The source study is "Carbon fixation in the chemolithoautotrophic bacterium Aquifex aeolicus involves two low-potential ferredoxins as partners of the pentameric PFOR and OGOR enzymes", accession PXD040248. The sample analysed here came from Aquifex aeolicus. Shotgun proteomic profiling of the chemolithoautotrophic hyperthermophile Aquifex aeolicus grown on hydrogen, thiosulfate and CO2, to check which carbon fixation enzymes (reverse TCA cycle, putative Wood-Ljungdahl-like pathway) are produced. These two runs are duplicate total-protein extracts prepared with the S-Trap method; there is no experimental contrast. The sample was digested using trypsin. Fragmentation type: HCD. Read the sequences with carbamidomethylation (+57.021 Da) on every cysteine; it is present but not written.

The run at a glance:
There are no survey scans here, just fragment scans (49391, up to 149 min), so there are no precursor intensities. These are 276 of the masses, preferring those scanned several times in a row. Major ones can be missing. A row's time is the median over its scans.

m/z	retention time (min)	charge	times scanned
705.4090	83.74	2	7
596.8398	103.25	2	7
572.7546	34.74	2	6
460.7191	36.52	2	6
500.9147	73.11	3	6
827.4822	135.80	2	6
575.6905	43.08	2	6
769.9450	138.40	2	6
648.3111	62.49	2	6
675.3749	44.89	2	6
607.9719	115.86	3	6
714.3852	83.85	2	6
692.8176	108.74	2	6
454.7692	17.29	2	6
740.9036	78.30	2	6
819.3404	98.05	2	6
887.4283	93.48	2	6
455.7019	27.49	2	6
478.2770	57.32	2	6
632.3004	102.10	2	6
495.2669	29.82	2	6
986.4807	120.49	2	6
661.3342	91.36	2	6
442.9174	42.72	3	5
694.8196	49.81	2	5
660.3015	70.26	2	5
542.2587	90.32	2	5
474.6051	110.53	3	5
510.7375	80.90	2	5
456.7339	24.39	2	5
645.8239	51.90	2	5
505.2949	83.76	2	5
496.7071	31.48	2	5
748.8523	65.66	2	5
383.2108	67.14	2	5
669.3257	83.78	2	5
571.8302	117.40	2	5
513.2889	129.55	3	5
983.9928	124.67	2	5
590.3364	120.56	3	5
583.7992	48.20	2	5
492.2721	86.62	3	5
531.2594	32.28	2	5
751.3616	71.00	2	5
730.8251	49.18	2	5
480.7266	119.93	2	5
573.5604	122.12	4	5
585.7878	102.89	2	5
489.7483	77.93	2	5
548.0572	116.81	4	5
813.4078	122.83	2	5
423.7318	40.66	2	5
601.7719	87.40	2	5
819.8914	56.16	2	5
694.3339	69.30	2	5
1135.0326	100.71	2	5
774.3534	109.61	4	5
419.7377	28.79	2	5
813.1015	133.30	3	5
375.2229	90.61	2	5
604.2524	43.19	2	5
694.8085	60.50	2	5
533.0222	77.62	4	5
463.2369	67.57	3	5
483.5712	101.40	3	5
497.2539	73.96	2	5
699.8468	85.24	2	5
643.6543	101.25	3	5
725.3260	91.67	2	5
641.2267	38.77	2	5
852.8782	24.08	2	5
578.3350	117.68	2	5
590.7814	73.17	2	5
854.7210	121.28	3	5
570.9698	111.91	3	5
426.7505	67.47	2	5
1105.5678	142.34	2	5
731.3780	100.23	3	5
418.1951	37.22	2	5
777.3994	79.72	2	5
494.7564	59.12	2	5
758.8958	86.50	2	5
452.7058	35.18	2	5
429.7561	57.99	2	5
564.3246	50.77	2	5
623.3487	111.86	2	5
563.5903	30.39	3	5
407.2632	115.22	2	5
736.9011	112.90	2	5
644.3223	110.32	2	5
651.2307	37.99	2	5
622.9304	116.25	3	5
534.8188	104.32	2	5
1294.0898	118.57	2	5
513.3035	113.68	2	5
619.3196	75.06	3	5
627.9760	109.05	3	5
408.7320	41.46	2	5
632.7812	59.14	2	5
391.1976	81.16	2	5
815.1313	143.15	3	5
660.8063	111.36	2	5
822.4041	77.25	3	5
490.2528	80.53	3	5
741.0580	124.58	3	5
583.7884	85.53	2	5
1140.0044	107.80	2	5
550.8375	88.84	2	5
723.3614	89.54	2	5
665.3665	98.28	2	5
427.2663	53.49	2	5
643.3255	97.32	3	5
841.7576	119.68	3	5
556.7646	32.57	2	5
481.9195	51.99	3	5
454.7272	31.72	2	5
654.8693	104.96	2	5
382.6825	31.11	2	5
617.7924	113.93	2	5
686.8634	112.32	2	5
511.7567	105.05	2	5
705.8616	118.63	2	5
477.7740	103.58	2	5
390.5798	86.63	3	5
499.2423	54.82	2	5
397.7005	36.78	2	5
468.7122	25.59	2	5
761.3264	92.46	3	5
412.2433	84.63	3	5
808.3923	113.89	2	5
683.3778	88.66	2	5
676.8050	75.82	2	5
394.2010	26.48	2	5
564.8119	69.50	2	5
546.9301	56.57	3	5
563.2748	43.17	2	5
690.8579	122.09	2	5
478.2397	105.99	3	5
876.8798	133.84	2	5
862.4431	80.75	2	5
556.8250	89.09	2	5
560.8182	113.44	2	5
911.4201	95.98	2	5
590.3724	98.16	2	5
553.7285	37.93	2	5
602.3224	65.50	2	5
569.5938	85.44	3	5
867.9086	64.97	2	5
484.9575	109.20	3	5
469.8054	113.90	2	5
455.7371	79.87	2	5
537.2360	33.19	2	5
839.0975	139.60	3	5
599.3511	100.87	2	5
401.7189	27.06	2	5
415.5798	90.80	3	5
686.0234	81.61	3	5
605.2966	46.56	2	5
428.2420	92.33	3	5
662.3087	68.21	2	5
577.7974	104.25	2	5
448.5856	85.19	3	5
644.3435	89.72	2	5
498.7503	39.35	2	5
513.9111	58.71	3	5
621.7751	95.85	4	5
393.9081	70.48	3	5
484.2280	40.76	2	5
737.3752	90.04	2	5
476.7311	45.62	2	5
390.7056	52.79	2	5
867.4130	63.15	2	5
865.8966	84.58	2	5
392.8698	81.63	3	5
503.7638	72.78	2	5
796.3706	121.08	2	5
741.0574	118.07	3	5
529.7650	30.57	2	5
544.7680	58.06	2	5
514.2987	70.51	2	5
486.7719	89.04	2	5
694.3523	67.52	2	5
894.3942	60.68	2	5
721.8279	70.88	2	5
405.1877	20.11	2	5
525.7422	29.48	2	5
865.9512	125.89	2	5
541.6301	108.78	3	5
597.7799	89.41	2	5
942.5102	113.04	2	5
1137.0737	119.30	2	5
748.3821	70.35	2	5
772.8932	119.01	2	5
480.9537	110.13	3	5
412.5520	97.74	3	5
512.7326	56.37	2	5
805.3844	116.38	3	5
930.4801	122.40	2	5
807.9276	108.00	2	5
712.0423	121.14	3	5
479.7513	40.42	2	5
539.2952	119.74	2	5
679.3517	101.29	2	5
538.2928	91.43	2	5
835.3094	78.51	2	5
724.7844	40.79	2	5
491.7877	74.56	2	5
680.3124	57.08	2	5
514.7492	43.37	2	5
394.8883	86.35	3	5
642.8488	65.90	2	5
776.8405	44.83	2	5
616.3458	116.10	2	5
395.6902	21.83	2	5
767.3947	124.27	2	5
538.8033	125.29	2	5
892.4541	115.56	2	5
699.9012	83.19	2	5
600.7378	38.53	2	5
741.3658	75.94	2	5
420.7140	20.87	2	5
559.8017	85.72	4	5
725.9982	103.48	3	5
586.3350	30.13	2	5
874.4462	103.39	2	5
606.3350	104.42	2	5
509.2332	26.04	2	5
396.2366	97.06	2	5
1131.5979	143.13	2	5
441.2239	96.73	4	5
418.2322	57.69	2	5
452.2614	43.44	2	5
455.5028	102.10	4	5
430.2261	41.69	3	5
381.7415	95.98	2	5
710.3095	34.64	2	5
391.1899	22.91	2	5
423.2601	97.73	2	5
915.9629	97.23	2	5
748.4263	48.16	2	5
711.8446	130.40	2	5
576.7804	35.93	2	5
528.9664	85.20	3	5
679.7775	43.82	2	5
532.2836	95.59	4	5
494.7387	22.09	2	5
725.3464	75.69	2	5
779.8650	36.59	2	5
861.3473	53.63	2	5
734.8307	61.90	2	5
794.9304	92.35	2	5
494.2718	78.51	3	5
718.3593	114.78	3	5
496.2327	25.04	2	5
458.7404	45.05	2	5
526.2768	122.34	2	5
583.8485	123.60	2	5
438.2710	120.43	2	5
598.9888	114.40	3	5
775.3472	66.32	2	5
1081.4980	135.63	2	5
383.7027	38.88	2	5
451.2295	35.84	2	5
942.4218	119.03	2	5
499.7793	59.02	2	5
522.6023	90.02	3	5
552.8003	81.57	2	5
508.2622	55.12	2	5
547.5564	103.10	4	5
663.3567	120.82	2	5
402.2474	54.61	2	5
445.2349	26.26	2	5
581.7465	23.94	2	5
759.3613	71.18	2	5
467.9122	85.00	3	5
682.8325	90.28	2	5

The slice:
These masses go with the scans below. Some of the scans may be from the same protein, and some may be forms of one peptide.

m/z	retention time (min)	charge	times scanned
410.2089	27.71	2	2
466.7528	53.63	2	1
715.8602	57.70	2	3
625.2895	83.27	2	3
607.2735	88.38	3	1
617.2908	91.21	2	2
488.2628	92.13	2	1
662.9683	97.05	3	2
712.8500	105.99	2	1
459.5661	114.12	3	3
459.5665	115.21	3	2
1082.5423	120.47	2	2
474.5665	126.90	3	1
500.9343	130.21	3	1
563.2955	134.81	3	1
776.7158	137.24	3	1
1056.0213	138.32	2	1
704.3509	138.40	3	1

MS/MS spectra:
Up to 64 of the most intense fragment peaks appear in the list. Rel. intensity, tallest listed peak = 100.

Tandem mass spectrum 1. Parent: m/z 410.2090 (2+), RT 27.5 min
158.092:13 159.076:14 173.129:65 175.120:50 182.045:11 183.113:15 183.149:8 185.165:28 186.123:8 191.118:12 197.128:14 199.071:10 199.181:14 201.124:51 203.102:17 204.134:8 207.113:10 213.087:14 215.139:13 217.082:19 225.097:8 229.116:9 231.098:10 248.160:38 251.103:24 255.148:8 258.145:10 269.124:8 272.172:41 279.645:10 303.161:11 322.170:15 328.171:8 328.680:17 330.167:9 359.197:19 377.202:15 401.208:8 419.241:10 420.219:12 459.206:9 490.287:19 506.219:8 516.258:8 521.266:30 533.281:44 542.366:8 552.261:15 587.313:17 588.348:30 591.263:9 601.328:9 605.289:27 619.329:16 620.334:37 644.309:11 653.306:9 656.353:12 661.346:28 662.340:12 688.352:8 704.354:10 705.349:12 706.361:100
Explained peaks: 175.12 = y1 +R, 272.17 = y2 +P, 419.24 = y3 +F, 533.28 = y4 +N, 661.35 = y5 +Q, 159.08 = b2 +GT, 158.09 = y1-NH3, 255.15 = y2-NH3, 516.26 = y4-NH3, 644.31 = y5-NH3, 269.12 = b3-H2O, 401.21 = prec-H2O++
Candidate: GTQNFPR - confident

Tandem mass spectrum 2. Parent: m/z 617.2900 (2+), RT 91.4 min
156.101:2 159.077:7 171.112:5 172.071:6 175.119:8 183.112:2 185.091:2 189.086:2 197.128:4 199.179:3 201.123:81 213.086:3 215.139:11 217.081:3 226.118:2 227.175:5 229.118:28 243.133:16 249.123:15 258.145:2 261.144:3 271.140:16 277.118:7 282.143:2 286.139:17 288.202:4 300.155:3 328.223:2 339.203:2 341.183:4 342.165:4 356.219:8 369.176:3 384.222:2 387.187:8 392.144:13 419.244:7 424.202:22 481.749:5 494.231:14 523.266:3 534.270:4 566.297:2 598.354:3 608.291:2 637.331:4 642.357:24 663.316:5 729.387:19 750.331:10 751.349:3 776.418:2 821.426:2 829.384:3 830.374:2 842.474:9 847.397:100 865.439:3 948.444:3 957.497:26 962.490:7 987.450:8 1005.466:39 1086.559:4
Explained peaks: 175.12 = y1 +R, 419.24 = y3 +LM, 534.27 = y4 +D, 663.32 = y5 +E, 847.40 = y7 +PS, 424.20 = y7++, 948.44 = y8 +T, 1005.47 = y9 +G, 229.12 = b2 +DI, 286.14 = b3 +G, 387.19 = b4 +T, 829.38 = y7-H2O, 830.37 = y7-NH3, 987.45 = y9-H2O, 494.23 = y9-H2O++, 369.18 = b4-H2O, 201.12 = a2, 258.15 = a3, 608.29 = prec-H2O++, 159.08 = int(GT), 171.11 = int(IG), 185.09 = int(PS), 189.09 = int(SE-CO), 217.08 = int(SE)
Candidate: DIGTPSEDLMR - confident

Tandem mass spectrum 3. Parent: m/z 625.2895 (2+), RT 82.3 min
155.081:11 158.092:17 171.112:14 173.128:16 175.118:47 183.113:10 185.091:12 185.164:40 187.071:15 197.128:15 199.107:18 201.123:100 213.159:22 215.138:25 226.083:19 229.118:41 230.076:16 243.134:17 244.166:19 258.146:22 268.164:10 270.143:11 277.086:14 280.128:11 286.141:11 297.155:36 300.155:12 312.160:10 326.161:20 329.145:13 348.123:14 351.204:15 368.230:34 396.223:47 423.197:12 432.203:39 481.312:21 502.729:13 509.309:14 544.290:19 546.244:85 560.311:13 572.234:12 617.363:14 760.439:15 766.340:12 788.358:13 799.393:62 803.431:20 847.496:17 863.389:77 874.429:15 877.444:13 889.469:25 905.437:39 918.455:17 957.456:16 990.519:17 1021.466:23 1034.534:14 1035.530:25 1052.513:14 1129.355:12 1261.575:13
Against scan 2, the neutral mass is about 16.00 Da heavier. Shared peaks include scan 2's b2, b3 and y1. Moved by the same mass, divided by the ion's charge: that scan's y7 to 863.39, y7++ to 432.20, y9 to 1021.47.
Explained peaks: 175.12 = y1 +R, 766.34 = y6, 863.39 = y7 +P, 432.20 = y7++, 1021.47 = y9 +GT, 229.12 = b2 +DI, 286.14 = b3 +G, 158.09 = y1-NH3, 799.39 = y7-CH4SO, 423.20 = y7-H2O++, 502.73 = y9-NH3++, 201.12 = a2, 258.15 = a3
Candidate: DIGTPSEDLM(ox)R - confident

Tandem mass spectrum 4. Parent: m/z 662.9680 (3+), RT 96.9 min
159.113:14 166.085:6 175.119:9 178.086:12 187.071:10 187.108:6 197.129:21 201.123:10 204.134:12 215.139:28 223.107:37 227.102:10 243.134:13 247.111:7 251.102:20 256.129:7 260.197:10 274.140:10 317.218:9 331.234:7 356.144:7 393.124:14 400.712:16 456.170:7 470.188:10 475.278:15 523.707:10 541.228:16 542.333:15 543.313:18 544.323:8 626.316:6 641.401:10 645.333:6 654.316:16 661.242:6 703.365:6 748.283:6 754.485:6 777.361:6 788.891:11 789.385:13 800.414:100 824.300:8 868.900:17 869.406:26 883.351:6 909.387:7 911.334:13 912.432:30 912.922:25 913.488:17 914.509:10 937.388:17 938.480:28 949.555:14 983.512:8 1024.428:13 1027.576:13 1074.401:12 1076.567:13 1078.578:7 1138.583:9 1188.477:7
Explained peaks: 260.20 = y2 +IK, 331.23 = y3 +A, 703.37 = y6 +EEN, 800.41 = y7 +P, 400.71 = y7++, 913.49 = y8 +I, 1076.57 = y9 +Y, 788.89 = y13++, 868.90 = y14++ +C, 912.43 = y15++ +S, 251.10 = b2 +YS, 911.33 = b7, 456.17 = b7++, 1074.40 = b8 +Y, 393.12 = b3-H2O, 223.11 = a2, 356.14 = int(PEE), 470.19 = int(PEEN), 541.23 = int(PEENA), 869.41 = y14++ 13C
Candidate: YSCFSEHYIPEENAIK - confident

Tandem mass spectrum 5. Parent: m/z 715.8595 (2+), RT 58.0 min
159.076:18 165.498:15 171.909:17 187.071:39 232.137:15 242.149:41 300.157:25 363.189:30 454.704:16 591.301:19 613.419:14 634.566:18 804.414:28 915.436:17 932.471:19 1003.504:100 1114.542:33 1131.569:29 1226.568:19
Explained peaks: 363.19 = y3 +SEK, 591.30 = y5 +EV, 804.41 = y7 +NV, 932.47 = y8 +Q, 1003.50 = y9 +A, 1131.57 = y10 +Q, 187.07 = b2 +GE, 300.16 = b3 +L, 1114.54 = y10-NH3, 159.08 = a2, 242.15 = int(LQ)
Candidate: GELQAQNVEVSEK - confident

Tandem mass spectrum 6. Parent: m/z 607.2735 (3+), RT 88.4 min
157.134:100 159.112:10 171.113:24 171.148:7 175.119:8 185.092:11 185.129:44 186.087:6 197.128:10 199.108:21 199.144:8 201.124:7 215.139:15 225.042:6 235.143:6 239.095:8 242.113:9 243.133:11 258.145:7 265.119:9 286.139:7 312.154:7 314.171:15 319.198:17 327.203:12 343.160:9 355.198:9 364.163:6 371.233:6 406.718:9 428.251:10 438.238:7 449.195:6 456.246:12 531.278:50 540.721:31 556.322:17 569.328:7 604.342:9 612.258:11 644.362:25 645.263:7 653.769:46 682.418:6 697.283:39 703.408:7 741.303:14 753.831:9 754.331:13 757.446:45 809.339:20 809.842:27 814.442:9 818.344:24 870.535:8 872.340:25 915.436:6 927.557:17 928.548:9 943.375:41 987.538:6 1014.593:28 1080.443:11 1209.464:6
Explained peaks: 175.12 = y1 +R, 449.20 = y3 +CN, 612.26 = y4 +Y, 741.30 = y5 +E, 872.34 = y6 +M, 943.38 = y7 +A, 1080.44 = y8 +H, 540.72 = y8++, 1209.46 = y9 +E, 653.77 = y10++ +P, 697.28 = y11++ +S, 753.83 = y12++ +I, 818.34 = y13++ +E, 185.13 = b2 +AI, 314.17 = b3 +E, 645.26 = y10-NH3++, 809.34 = y13-H2O++, 809.84 = y13-NH3++, 157.13 = a2, 185.09 = int(SP), 201.12 = int(IS), 215.14 = int(IE-CO), 243.13 = int(IE), 364.16 = int(PEH), 754.33 = y12++ 13C
Candidate: AIEISPEHAMEYCNR - confident
Another precursor seems to contribute: TPSGIIIPDTAK (2+, m/z 606.85): 199.11 = b2, 286.14 = b3, 319.20 = y3, 343.16 = b4, 456.25 = b5, 531.28 = y5, 569.33 = b6, 644.36 = y6, 682.42 = b7, 757.45 = y7, 870.54 = y8, 927.56 = y9

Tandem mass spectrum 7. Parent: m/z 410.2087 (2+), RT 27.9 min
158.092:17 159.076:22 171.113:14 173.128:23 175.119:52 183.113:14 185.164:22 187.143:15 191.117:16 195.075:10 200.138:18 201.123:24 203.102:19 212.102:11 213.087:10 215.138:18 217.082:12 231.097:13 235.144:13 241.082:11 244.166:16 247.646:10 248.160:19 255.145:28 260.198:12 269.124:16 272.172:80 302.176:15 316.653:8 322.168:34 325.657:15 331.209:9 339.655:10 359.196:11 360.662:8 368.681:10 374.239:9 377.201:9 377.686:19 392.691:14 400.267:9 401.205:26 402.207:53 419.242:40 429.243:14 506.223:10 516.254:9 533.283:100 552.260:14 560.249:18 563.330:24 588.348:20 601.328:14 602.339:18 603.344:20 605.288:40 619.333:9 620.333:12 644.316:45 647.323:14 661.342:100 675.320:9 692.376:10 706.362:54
The same precursor as scan 1 and at about the same time. Shared peaks include scan 1's b2, y1, y2, y3, y4 and y5.
Explained peaks: 175.12 = y1 +R, 272.17 = y2 +P, 419.24 = y3 +F, 533.28 = y4 +N, 661.34 = y5 +Q, 159.08 = b2 +GT, 158.09 = y1-NH3, 255.15 = y2-NH3, 516.25 = y4-NH3, 644.32 = y5-NH3, 269.12 = b3-H2O, 401.21 = prec-H2O++
Candidate: GTQNFPR - confident

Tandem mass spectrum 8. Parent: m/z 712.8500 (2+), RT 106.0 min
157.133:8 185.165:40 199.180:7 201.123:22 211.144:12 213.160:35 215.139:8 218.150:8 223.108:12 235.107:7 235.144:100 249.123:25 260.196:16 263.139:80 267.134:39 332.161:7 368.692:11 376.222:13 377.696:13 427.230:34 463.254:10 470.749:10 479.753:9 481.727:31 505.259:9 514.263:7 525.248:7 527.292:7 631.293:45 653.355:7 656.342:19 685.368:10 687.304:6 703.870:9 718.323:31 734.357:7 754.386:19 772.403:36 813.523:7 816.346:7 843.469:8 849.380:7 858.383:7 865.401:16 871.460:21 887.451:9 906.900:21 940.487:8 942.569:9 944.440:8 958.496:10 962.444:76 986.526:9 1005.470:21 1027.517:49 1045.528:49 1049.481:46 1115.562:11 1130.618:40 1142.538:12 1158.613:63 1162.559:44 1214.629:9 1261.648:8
Explained peaks: 631.29 = y5, 718.32 = y6 +S, 865.40 = y7 +F, 962.44 = y8 +P, 481.73 = y8++, 1049.48 = y9 +S, 525.25 = y9++, 1162.56 = y10 +L, 1261.65 = y11 +V, 263.14 = b2 +YV, 376.22 = b3 +L, 463.25 = b4 +S, 944.44 = y8-H2O, 235.14 = a2, 332.16 = int(SPF)
Candidate: YVLSPFSPEEEK - confident
Another precursor seems to contribute: RIQEGTSVSSLFT (2+, m/z 712.88): 267.13 = y2, 527.29 = b4, 653.36 = y6, 871.46 = b8, 958.50 = b9, 1045.53 = b10, 1158.61 = b11

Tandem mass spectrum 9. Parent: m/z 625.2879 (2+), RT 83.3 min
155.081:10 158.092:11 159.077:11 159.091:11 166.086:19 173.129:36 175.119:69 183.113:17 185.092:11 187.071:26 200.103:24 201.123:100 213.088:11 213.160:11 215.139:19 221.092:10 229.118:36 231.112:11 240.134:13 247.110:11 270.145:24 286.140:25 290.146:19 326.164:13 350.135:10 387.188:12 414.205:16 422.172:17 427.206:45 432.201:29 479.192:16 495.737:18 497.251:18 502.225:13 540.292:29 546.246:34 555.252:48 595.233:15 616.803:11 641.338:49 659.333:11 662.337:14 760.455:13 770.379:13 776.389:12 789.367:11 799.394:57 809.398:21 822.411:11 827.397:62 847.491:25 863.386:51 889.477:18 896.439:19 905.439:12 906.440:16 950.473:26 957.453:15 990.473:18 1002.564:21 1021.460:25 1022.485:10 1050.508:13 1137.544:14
The same precursor as scan 3. Recurring here: that scan's b2, b3, y1, y7, y7++ and y9.
Explained peaks: 175.12 = y1 +R, 863.39 = y7, 432.20 = y7++, 1021.46 = y9 +GT, 229.12 = b2 +DI, 286.14 = b3 +G, 387.19 = b4 +T, 158.09 = y1-NH3, 799.39 = y7-CH4SO, 502.23 = y9-H2O++, 201.12 = a2
Candidate: DIGTPSEDLM(ox)R - probable

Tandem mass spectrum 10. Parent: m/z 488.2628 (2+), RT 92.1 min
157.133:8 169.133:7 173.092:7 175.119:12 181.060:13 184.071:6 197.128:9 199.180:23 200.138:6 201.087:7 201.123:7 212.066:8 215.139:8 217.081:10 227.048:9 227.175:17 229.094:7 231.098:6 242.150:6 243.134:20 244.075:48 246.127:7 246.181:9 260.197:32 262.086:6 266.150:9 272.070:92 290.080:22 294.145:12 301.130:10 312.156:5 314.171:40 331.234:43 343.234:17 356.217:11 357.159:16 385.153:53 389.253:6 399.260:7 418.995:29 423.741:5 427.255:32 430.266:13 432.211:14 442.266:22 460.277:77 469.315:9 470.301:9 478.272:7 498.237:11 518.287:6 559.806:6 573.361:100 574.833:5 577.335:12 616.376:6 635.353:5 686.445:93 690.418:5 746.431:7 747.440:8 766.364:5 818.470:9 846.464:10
Explained peaks: 260.20 = y2 +IK, 331.23 = y3 +A, 460.28 = y4 +E, 573.36 = y5 +L, 686.45 = y6 +L, 423.74 = y7++ +C, 290.08 = b2 +EC, 442.27 = y4-H2O, 272.07 = b2-H2O, 385.15 = b3-H2O, 498.24 = b4-H2O, 262.09 = a2, 173.09 = int(EA-CO), 199.18 = int(LL-CO), 201.09 = int(EA), 215.14 = int(LE-CO), 227.18 = int(LL), 243.13 = int(LE), 314.17 = int(LEA), 356.22 = int(LLE), 427.26 = int(LLEA)
Candidate: ECLLEAIK - confident

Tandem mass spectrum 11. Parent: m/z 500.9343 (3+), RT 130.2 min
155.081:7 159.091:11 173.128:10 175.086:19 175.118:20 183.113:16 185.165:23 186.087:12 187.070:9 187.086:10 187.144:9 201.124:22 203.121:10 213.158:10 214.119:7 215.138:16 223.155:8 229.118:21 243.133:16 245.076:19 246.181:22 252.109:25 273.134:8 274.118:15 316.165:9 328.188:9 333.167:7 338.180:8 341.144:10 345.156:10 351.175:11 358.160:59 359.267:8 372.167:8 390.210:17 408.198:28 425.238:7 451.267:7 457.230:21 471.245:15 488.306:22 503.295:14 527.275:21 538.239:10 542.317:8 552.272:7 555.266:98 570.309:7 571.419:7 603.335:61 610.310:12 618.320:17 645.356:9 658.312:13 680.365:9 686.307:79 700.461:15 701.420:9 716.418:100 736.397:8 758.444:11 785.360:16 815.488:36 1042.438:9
Explained peaks: 246.18 = y2 +VK, 359.27 = y3 +L, 488.31 = y4 +E, 603.34 = y5 +D, 716.42 = y6 +I, 815.49 = y7 +V, 252.11 = b2 +HN, 351.18 = b3 +V, 408.20 = b4 +G, 555.27 = b5 +F, 686.31 = b6 +M, 333.17 = b3-H2O, 538.24 = b5-NH3, 527.28 = a5, 658.31 = a6, 185.17 = int(VI-CO), 201.12 = int(ID-CO), 213.16 = int(VI), 214.12 = int(NV), 215.14 = int(EL-CO), 229.12 = int(ID), 243.13 = int(EL), 245.08 = int(DE), 328.19 = int(VID), 358.16 = int(IDE), 457.23 = int(VIDE), 471.25 = int(IDEL)
Candidate: HNVGFMVIDELVK - confident

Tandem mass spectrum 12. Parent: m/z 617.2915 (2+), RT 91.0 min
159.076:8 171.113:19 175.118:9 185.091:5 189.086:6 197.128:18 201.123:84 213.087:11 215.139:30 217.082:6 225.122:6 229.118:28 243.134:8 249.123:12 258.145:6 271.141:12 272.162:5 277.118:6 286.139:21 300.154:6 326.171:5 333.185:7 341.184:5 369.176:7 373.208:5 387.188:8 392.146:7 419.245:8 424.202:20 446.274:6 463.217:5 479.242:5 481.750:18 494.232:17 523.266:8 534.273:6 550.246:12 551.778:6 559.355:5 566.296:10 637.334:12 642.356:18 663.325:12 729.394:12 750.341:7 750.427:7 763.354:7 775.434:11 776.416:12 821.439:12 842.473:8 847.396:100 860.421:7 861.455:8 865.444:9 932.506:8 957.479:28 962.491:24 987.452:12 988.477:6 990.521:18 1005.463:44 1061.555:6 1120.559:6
Same precursor as scan 2 and at about the same time. Recurring here: scan 2's b4, y1, y3, y4, y5, y7, y7++ and y9.
Explained peaks: 175.12 = y1 +R, 419.25 = y3 +LM, 534.27 = y4 +D, 663.33 = y5 +E, 750.34 = y6 +S, 847.40 = y7 +P, 424.20 = y7++, 1005.46 = y9 +GT, 229.12 = b2 +DI, 286.14 = b3 +G, 387.19 = b4 +T, 987.45 = y9-H2O, 494.23 = y9-H2O++, 369.18 = b4-H2O, 201.12 = a2, 258.15 = a3, 159.08 = int(GT), 171.11 = int(IG), 185.09 = int(PS), 189.09 = int(SE-CO), 217.08 = int(SE), 272.16 = int(IGT)
Candidate: DIGTPSEDLMR - confident

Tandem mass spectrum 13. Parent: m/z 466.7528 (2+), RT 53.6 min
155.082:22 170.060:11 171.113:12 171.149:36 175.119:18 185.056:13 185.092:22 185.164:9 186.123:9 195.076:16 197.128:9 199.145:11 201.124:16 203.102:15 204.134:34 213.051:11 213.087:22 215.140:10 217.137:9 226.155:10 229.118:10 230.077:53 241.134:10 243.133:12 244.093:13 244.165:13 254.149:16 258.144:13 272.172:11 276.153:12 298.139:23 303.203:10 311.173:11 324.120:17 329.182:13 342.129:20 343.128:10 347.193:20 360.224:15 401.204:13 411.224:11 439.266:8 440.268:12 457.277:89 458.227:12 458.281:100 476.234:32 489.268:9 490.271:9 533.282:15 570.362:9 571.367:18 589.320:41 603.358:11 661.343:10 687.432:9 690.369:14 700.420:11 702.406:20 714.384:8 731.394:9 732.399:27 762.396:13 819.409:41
Against scan 1, this peptide measures about 113.09 Da heavier. Recurring here: that scan's y1, y2 and y4.
Explained peaks: 175.12 = y1 +R, 272.17 = y2 +P, 533.28 = y4 +NF, 762.40 = y6 +TQ, 819.41 = y7 +G, 171.11 = b2 +IG, 661.34 = b6, 401.20 = y7-H2O++, 254.15 = b3-H2O, 244.17 = a3
Candidate: IGTQNFPR - likely; IELTEEAK - unlikely
The evidence is split between these peptides.

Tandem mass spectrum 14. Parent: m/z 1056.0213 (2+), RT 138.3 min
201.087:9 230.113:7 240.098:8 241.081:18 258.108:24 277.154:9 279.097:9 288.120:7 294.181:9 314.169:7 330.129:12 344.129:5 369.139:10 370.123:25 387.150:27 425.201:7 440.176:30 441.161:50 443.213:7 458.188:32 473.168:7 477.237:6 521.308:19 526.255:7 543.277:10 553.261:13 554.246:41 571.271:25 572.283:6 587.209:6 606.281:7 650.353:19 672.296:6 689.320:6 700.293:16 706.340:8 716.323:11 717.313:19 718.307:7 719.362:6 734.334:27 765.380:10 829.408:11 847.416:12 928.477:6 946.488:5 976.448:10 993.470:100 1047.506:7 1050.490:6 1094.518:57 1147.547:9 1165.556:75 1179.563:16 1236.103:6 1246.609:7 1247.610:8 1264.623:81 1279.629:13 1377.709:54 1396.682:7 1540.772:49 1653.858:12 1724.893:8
Explained peaks: 294.18 = y2 +FK, 521.31 = y4 +NL, 650.35 = y5 +E, 765.38 = y6 +D, 993.47 = y8 +PM, 1094.52 = y9 +T, 1165.56 = y10 +A, 1264.62 = y11 +V, 1377.71 = y12 +I, 1540.77 = y13 +Y, 1653.86 = y14 +L, 1724.89 = y15 +A, 258.11 = b2 +QE, 387.15 = b3 +E, 458.19 = b4 +A, 571.27 = b5 +L, 734.33 = b6 +Y, 847.42 = b7 +I, 946.49 = b8 +V, 277.15 = y2-NH3, 976.45 = y8-NH3, 1147.55 = y10-H2O, 1246.61 = y11-H2O, 240.10 = b2-H2O, 241.08 = b2-NH3, 369.14 = b3-H2O, 370.12 = b3-NH3, 440.18 = b4-H2O, 441.16 = b4-NH3, 553.26 = b5-H2O, 554.25 = b5-NH3, 716.32 = b6-H2O, 717.31 = b6-NH3, 829.41 = b7-H2O, 928.48 = b8-H2O, 230.11 = a2, 543.28 = a5, 706.34 = a6, 1047.51 = prec-NH3++, 201.09 = int(EA), 314.17 = int(EAL), 330.13 = int(EEA), 344.13 = int(PMD), 443.21 = int(EEAL), 473.17 = int(PMDE), 477.24 = int(EALY), 587.21 = int(PMDEN), 700.29 = int(PMDENL), 1247.61 = y11-H2O 13C
Candidate: QEEALYIVATPMDENLFK - confident

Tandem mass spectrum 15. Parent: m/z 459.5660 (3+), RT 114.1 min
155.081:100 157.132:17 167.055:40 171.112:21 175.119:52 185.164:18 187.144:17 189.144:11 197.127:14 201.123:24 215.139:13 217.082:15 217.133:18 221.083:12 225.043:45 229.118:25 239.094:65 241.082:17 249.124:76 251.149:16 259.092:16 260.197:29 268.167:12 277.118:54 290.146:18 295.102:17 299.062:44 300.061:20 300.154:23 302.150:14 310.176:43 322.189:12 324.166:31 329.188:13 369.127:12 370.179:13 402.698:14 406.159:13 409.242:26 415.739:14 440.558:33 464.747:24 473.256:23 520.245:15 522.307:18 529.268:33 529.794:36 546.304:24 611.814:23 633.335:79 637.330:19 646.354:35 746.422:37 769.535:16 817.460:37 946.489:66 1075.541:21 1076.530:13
Explained peaks: 310.18 = y2 +YK, 409.24 = y3 +V, 546.30 = y4 +H, 633.34 = y5 +S, 746.42 = y6 +L, 817.46 = y7 +A, 1075.54 = y9 +EE, 611.81 = y10++ +F, 440.56 = y11+++ +P, 155.08 = b2 +GP, 302.15 = b3 +F, 464.75 = y8-H2O++, 324.17 = int(SHV), 406.16 = int(FEE)
Candidate: GPFEEALSHVYK - confident

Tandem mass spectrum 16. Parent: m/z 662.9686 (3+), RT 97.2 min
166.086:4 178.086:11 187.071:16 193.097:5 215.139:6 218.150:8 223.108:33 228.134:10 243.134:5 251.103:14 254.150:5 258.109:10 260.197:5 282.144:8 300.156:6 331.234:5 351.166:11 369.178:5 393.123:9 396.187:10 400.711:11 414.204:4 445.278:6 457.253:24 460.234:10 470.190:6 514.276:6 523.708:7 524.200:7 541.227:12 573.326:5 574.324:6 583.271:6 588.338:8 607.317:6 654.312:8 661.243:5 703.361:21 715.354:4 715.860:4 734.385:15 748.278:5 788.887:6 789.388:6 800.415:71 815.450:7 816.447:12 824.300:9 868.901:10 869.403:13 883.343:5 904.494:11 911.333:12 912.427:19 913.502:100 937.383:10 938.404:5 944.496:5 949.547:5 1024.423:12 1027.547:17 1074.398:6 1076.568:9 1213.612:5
Same precursor as scan 4 and at about the same time. The peaks in common include that scan's y6, y7, y7++, y8, y9, y13++, y14++ and y15++.
Explained peaks: 260.20 = y2 +IK, 331.23 = y3 +A, 445.28 = y4 +N, 574.32 = y5 +E, 703.36 = y6 +E, 800.42 = y7 +P, 400.71 = y7++, 913.50 = y8 +I, 457.25 = y8++, 1076.57 = y9 +Y, 1213.61 = y10 +H, 607.32 = y10++, 715.35 = y12++ +SE, 788.89 = y13++ +F, 868.90 = y14++ +C, 912.43 = y15++ +S, 251.10 = b2 +YS, 911.33 = b7, 1074.40 = b8 +Y, 393.12 = b3-H2O, 223.11 = a2, 883.34 = a7, 470.19 = int(PEEN), 541.23 = int(PEENA), 654.31 = int(PEENAI), 715.86 = y12++ 13C, 789.39 = y13++ 13C, 869.40 = y14++ 13C
Candidate: YSCFSEHYIPEENAIK - confident
Another precursor seems to contribute: EGLNPLDQEIAK (2+, m/z 663.85): 187.07 = b2, 218.15 = y2, 300.16 = b3, 588.34 = y5, 816.45 = y7, 1027.55 = y9

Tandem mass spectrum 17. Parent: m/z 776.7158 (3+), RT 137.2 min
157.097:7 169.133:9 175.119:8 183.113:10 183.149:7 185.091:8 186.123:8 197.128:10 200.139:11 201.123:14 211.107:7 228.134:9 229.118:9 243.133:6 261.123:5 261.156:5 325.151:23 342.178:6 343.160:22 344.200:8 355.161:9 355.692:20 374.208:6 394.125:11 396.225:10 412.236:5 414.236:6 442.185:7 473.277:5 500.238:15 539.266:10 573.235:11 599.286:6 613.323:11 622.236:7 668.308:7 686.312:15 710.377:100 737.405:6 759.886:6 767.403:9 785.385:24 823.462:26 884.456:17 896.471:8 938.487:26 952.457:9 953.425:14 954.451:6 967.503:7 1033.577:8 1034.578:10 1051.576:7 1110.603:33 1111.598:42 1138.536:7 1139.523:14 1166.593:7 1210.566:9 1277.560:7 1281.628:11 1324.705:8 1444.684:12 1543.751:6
Explained peaks: 175.12 = y1 +R, 500.24 = y4 +GHM, 613.32 = y5 +L, 710.38 = y6 +P, 355.69 = y6++, 823.46 = y7 +L, 412.24 = y7++, 938.49 = y8 +D, 1051.58 = y9 +L, 1166.59 = y10 +D, 1281.63 = y11 +D, 1444.68 = y12 +Y, 1543.75 = y13 +V, 185.09 = b2 +SP, 442.19 = b4 +EQ, 573.24 = b5 +M, 686.31 = b6 +I, 785.39 = b7 +V, 884.46 = b8 +V, 1277.56 = b11 +YDD, 1033.58 = y9-H2O, 668.31 = b6-H2O, 157.10 = a2, 201.12 = int(DL-CO), 229.12 = int(DL), 344.20 = int(MIV), 355.16 = int(PEQ), 394.13 = int(YDD), 599.29 = int(PEQMI)
Candidate: SPEQMIVVYDDLDLPLGHMR - confident

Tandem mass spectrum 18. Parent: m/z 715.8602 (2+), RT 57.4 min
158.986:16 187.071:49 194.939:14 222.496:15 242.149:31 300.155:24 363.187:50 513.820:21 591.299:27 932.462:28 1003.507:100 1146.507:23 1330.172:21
The same precursor as scan 5. The peaks in common include that scan's b2, b3, y3, y5, y8 and y9.
Explained peaks: 363.19 = y3 +SEK, 591.30 = y5 +EV, 932.46 = y8 +QNV, 1003.51 = y9 +A, 187.07 = b2 +GE, 300.16 = b3 +L, 242.15 = int(LQ)
Candidate: GELQAQNVEVSEK - confident

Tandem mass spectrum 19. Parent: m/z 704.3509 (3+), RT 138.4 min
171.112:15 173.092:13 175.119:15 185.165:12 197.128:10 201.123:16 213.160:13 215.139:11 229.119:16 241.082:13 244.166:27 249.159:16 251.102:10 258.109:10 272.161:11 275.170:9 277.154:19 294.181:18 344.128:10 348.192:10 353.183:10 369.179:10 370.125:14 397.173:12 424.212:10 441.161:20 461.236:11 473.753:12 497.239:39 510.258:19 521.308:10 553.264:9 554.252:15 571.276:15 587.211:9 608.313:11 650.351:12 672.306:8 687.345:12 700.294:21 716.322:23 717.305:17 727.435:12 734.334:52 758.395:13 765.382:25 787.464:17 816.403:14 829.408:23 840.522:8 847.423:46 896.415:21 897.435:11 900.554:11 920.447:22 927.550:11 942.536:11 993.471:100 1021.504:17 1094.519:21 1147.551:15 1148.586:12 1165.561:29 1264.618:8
Same neutral mass as scan 14, at another charge and at about the same time. Recurring here: that scan's y2, y4, y5, y6, y8, y9, y10 and y11.
Explained peaks: 294.18 = y2 +FK, 521.31 = y4 +NL, 650.35 = y5 +E, 765.38 = y6 +D, 896.42 = y7 +M, 993.47 = y8 +P, 497.24 = y8++, 1094.52 = y9 +T, 1165.56 = y10 +A, 1264.62 = y11 +V, 258.11 = b2 +QE, 571.28 = b5 +EAL, 734.33 = b6 +Y, 847.42 = b7 +I, 277.15 = y2-NH3, 1147.55 = y10-H2O, 241.08 = b2-NH3, 370.13 = b3-NH3, 441.16 = b4-NH3, 553.26 = b5-H2O, 554.25 = b5-NH3, 716.32 = b6-H2O, 717.31 = b6-NH3, 829.41 = b7-H2O, 171.11 = int(VA), 173.09 = int(AT), 185.17 = int(IV-CO), 213.16 = int(IV), 272.16 = int(VAT), 344.13 = int(PMD), 348.19 = int(ALY), 587.21 = int(PMDEN), 700.29 = int(PMDENL)
Candidate: QEEALYIVATPMDENLFK - confident

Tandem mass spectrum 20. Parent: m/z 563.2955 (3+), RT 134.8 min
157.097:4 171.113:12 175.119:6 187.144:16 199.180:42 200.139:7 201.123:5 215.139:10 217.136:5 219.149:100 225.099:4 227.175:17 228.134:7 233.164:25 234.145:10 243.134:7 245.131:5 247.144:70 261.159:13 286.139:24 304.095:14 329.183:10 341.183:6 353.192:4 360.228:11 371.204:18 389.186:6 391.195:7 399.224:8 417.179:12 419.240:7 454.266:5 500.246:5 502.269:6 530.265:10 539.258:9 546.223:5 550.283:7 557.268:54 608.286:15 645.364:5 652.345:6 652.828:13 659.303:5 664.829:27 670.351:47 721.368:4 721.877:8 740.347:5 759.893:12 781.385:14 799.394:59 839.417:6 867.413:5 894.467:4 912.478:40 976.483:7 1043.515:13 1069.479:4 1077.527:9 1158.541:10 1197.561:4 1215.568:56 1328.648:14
Explained peaks: 234.15 = y2 +SK, 371.20 = y3 +H, 500.25 = y4 +E, 557.27 = y5 +G, 670.35 = y6 +L, 799.39 = y7 +E, 912.48 = y8 +L, 1043.52 = y9 +M, 1158.54 = y10 +D, 1215.57 = y11 +G, 608.29 = y11++, 1328.65 = y12 +L, 664.83 = y12++, 721.37 = y13++ +I, 247.14 = b2 +VF, 360.23 = b3 +I, 645.36 = b6 +LGD, 353.19 = y3-H2O, 539.26 = y5-H2O, 652.35 = y6-H2O, 781.39 = y7-H2O, 391.20 = y7-H2O++, 894.47 = y8-H2O, 1197.56 = y11-H2O, 219.15 = a2, 171.11 = int(LG), 199.18 = int(IL-CO), 215.14 = int(LE-CO), 217.14 = int(ML-CO), 225.10 = int(HS), 227.18 = int(IL), 233.16 = int(FI-CO), 243.13 = int(LE), 245.13 = int(ML), 261.16 = int(FI), 286.14 = int(LGD), 304.10 = int(GDM), 399.22 = int(ILGD), 417.18 = int(LGDM)
Candidate: VFILGDMLELGEHSK - confident

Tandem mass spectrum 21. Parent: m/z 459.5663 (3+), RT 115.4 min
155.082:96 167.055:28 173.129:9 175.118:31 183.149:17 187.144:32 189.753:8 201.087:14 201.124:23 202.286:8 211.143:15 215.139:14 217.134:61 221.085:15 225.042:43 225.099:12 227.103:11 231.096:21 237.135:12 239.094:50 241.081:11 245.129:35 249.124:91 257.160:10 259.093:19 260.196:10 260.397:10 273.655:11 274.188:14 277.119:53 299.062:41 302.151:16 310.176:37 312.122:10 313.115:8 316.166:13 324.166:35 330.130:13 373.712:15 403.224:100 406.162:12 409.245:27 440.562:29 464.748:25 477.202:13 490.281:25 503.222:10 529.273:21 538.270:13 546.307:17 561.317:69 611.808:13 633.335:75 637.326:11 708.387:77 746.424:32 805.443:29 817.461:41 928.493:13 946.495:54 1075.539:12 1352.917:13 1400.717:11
Same precursor as scan 15. Recurring here: that scan's y3, y4, y5, y6, y7, y9, y10++ and y11+++.
Explained peaks: 310.18 = y2 +YK, 409.25 = y3 +V, 546.31 = y4 +H, 273.66 = y4++, 633.34 = y5 +S, 746.42 = y6 +L, 373.71 = y6++, 817.46 = y7 +A, 946.50 = y8 +E, 1075.54 = y9 +E, 538.27 = y9++, 611.81 = y10++ +F, 440.56 = y11+++ +P, 155.08 = b2 +GP, 302.15 = b3 +F, 529.27 = y4-NH3, 928.49 = y8-H2O, 464.75 = y8-H2O++, 312.12 = int(EEA-H2O), 324.17 = int(SHV), 330.13 = int(EEA), 406.16 = int(FEE), 477.20 = int(FEEA)
Candidate: GPFEEALSHVYK - confident

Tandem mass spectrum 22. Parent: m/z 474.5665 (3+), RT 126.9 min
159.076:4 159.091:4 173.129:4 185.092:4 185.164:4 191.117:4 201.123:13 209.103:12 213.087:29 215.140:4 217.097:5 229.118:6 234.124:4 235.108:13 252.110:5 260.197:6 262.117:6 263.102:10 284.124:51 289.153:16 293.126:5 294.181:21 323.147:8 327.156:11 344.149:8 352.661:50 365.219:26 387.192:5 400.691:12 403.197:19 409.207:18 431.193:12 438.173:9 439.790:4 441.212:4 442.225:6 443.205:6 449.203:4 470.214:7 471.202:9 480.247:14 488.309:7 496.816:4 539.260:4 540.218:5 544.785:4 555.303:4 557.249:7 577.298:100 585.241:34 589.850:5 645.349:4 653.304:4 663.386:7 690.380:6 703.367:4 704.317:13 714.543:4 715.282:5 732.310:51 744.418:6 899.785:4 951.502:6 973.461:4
Explained peaks: 294.18 = y2 +FK, 365.22 = y3 +A, 480.25 = y4 +D, 577.30 = y5 +P, 289.15 = y5++, 690.38 = y6 +I, 951.50 = y8 +NF, 544.79 = y9++ +H, 263.10 = b2 +FD, 471.20 = b4 +AH, 585.24 = b5 +N, 293.13 = b5++, 732.31 = b6 +F, 284.12 = b5-H2O++, 715.28 = b6-NH3, 235.11 = a2, 443.21 = a4, 557.25 = a5, 704.32 = a6, 185.09 = int(PD-CO), 209.10 = int(AH), 213.09 = int(PD), 234.12 = int(NF-CO), 252.11 = int(HN), 262.12 = int(NF), 323.15 = int(AHN), 431.19 = int(PDAF), 438.17 = int(DAHN), 470.21 = int(AHNF)
Candidate: FDAHNFIPDAFK - confident

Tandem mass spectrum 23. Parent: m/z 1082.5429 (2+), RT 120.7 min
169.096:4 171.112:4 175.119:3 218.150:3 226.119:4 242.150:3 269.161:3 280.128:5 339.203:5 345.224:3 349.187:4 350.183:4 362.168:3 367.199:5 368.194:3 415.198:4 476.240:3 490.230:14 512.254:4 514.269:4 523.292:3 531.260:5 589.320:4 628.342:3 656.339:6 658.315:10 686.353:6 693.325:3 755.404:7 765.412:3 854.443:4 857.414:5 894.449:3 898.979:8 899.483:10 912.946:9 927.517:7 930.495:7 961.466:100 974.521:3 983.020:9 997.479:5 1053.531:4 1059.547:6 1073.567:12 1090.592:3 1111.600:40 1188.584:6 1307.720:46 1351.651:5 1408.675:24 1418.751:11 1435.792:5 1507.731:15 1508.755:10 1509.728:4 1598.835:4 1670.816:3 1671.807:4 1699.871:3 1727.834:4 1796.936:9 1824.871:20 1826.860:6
Explained peaks: no ion series assigned
Candidate: no reliable match
Seems to contain ions of: QAPAPTYQPVPSPQILEEAK (2+, m/z 1082.57): 218.15 = y2, 368.19 = b4, 589.32 = y5, 857.41 = b8, 927.52 = y8, 1053.53 = b10, 1111.60 = y10, 1307.72 = y12, 1598.84 = y14, 1796.94 = y16

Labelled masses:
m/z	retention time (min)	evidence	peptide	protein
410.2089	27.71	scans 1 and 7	GTQNFPR	pth
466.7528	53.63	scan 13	IGTQNFPR (uncertain)	pth, if the peptide is right
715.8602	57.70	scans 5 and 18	GELQAQNVEVSEK	murF
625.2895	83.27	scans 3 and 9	DIGTPSEDLM(ox)R	aq_935
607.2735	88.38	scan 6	AIEISPEHAMEYCNR	pth
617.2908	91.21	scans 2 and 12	DIGTPSEDLMR	aq_935
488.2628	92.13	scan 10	ECLLEAIK	aq_935
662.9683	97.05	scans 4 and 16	YSCFSEHYIPEENAIK	aq_935
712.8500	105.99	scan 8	YVLSPFSPEEEK	pth
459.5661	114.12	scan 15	GPFEEALSHVYK	pth
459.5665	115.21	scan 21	GPFEEALSHVYK	pth
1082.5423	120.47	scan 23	unknown	-
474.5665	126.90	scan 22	FDAHNFIPDAFK	murF
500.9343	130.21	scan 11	HNVGFMVIDELVK	pth
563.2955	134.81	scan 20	VFILGDMLELGEHSK	murF
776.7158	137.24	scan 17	SPEQMIVVYDDLDLPLGHMR	pth
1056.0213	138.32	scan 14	QEEALYIVATPMDENLFK	aq_935
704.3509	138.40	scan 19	QEEALYIVATPMDENLFK	aq_935

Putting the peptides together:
- Scans 1, 6, 7, 8, 11, 15, 17 and 21: 6 peptides of Peptidyl-tRNA hydrolase (pth, O66677). These scans cover residues 21-33, 39-50, 84-103, 124-130, 147-158 and 174-188 of its 192 residues. Scan 13 may belong here too.
- Scans 2, 3, 4, 9, 10, 12, 14, 16 and 19: 4 peptides of Uncharacterized protein aq_935 (aq_935, O67076). These scans cover residues 33-50, 54-69 and 137-155 of its 157 residues.
- Scans 5, 18, 20 and 22: 3 peptides of UDP-N-acetylmuramoyl-tripeptide--D-alanyl-D-alanine ligase (murF, O67002). These scans cover residues 48-59, 240-252 and 344-358 of its 445 residues.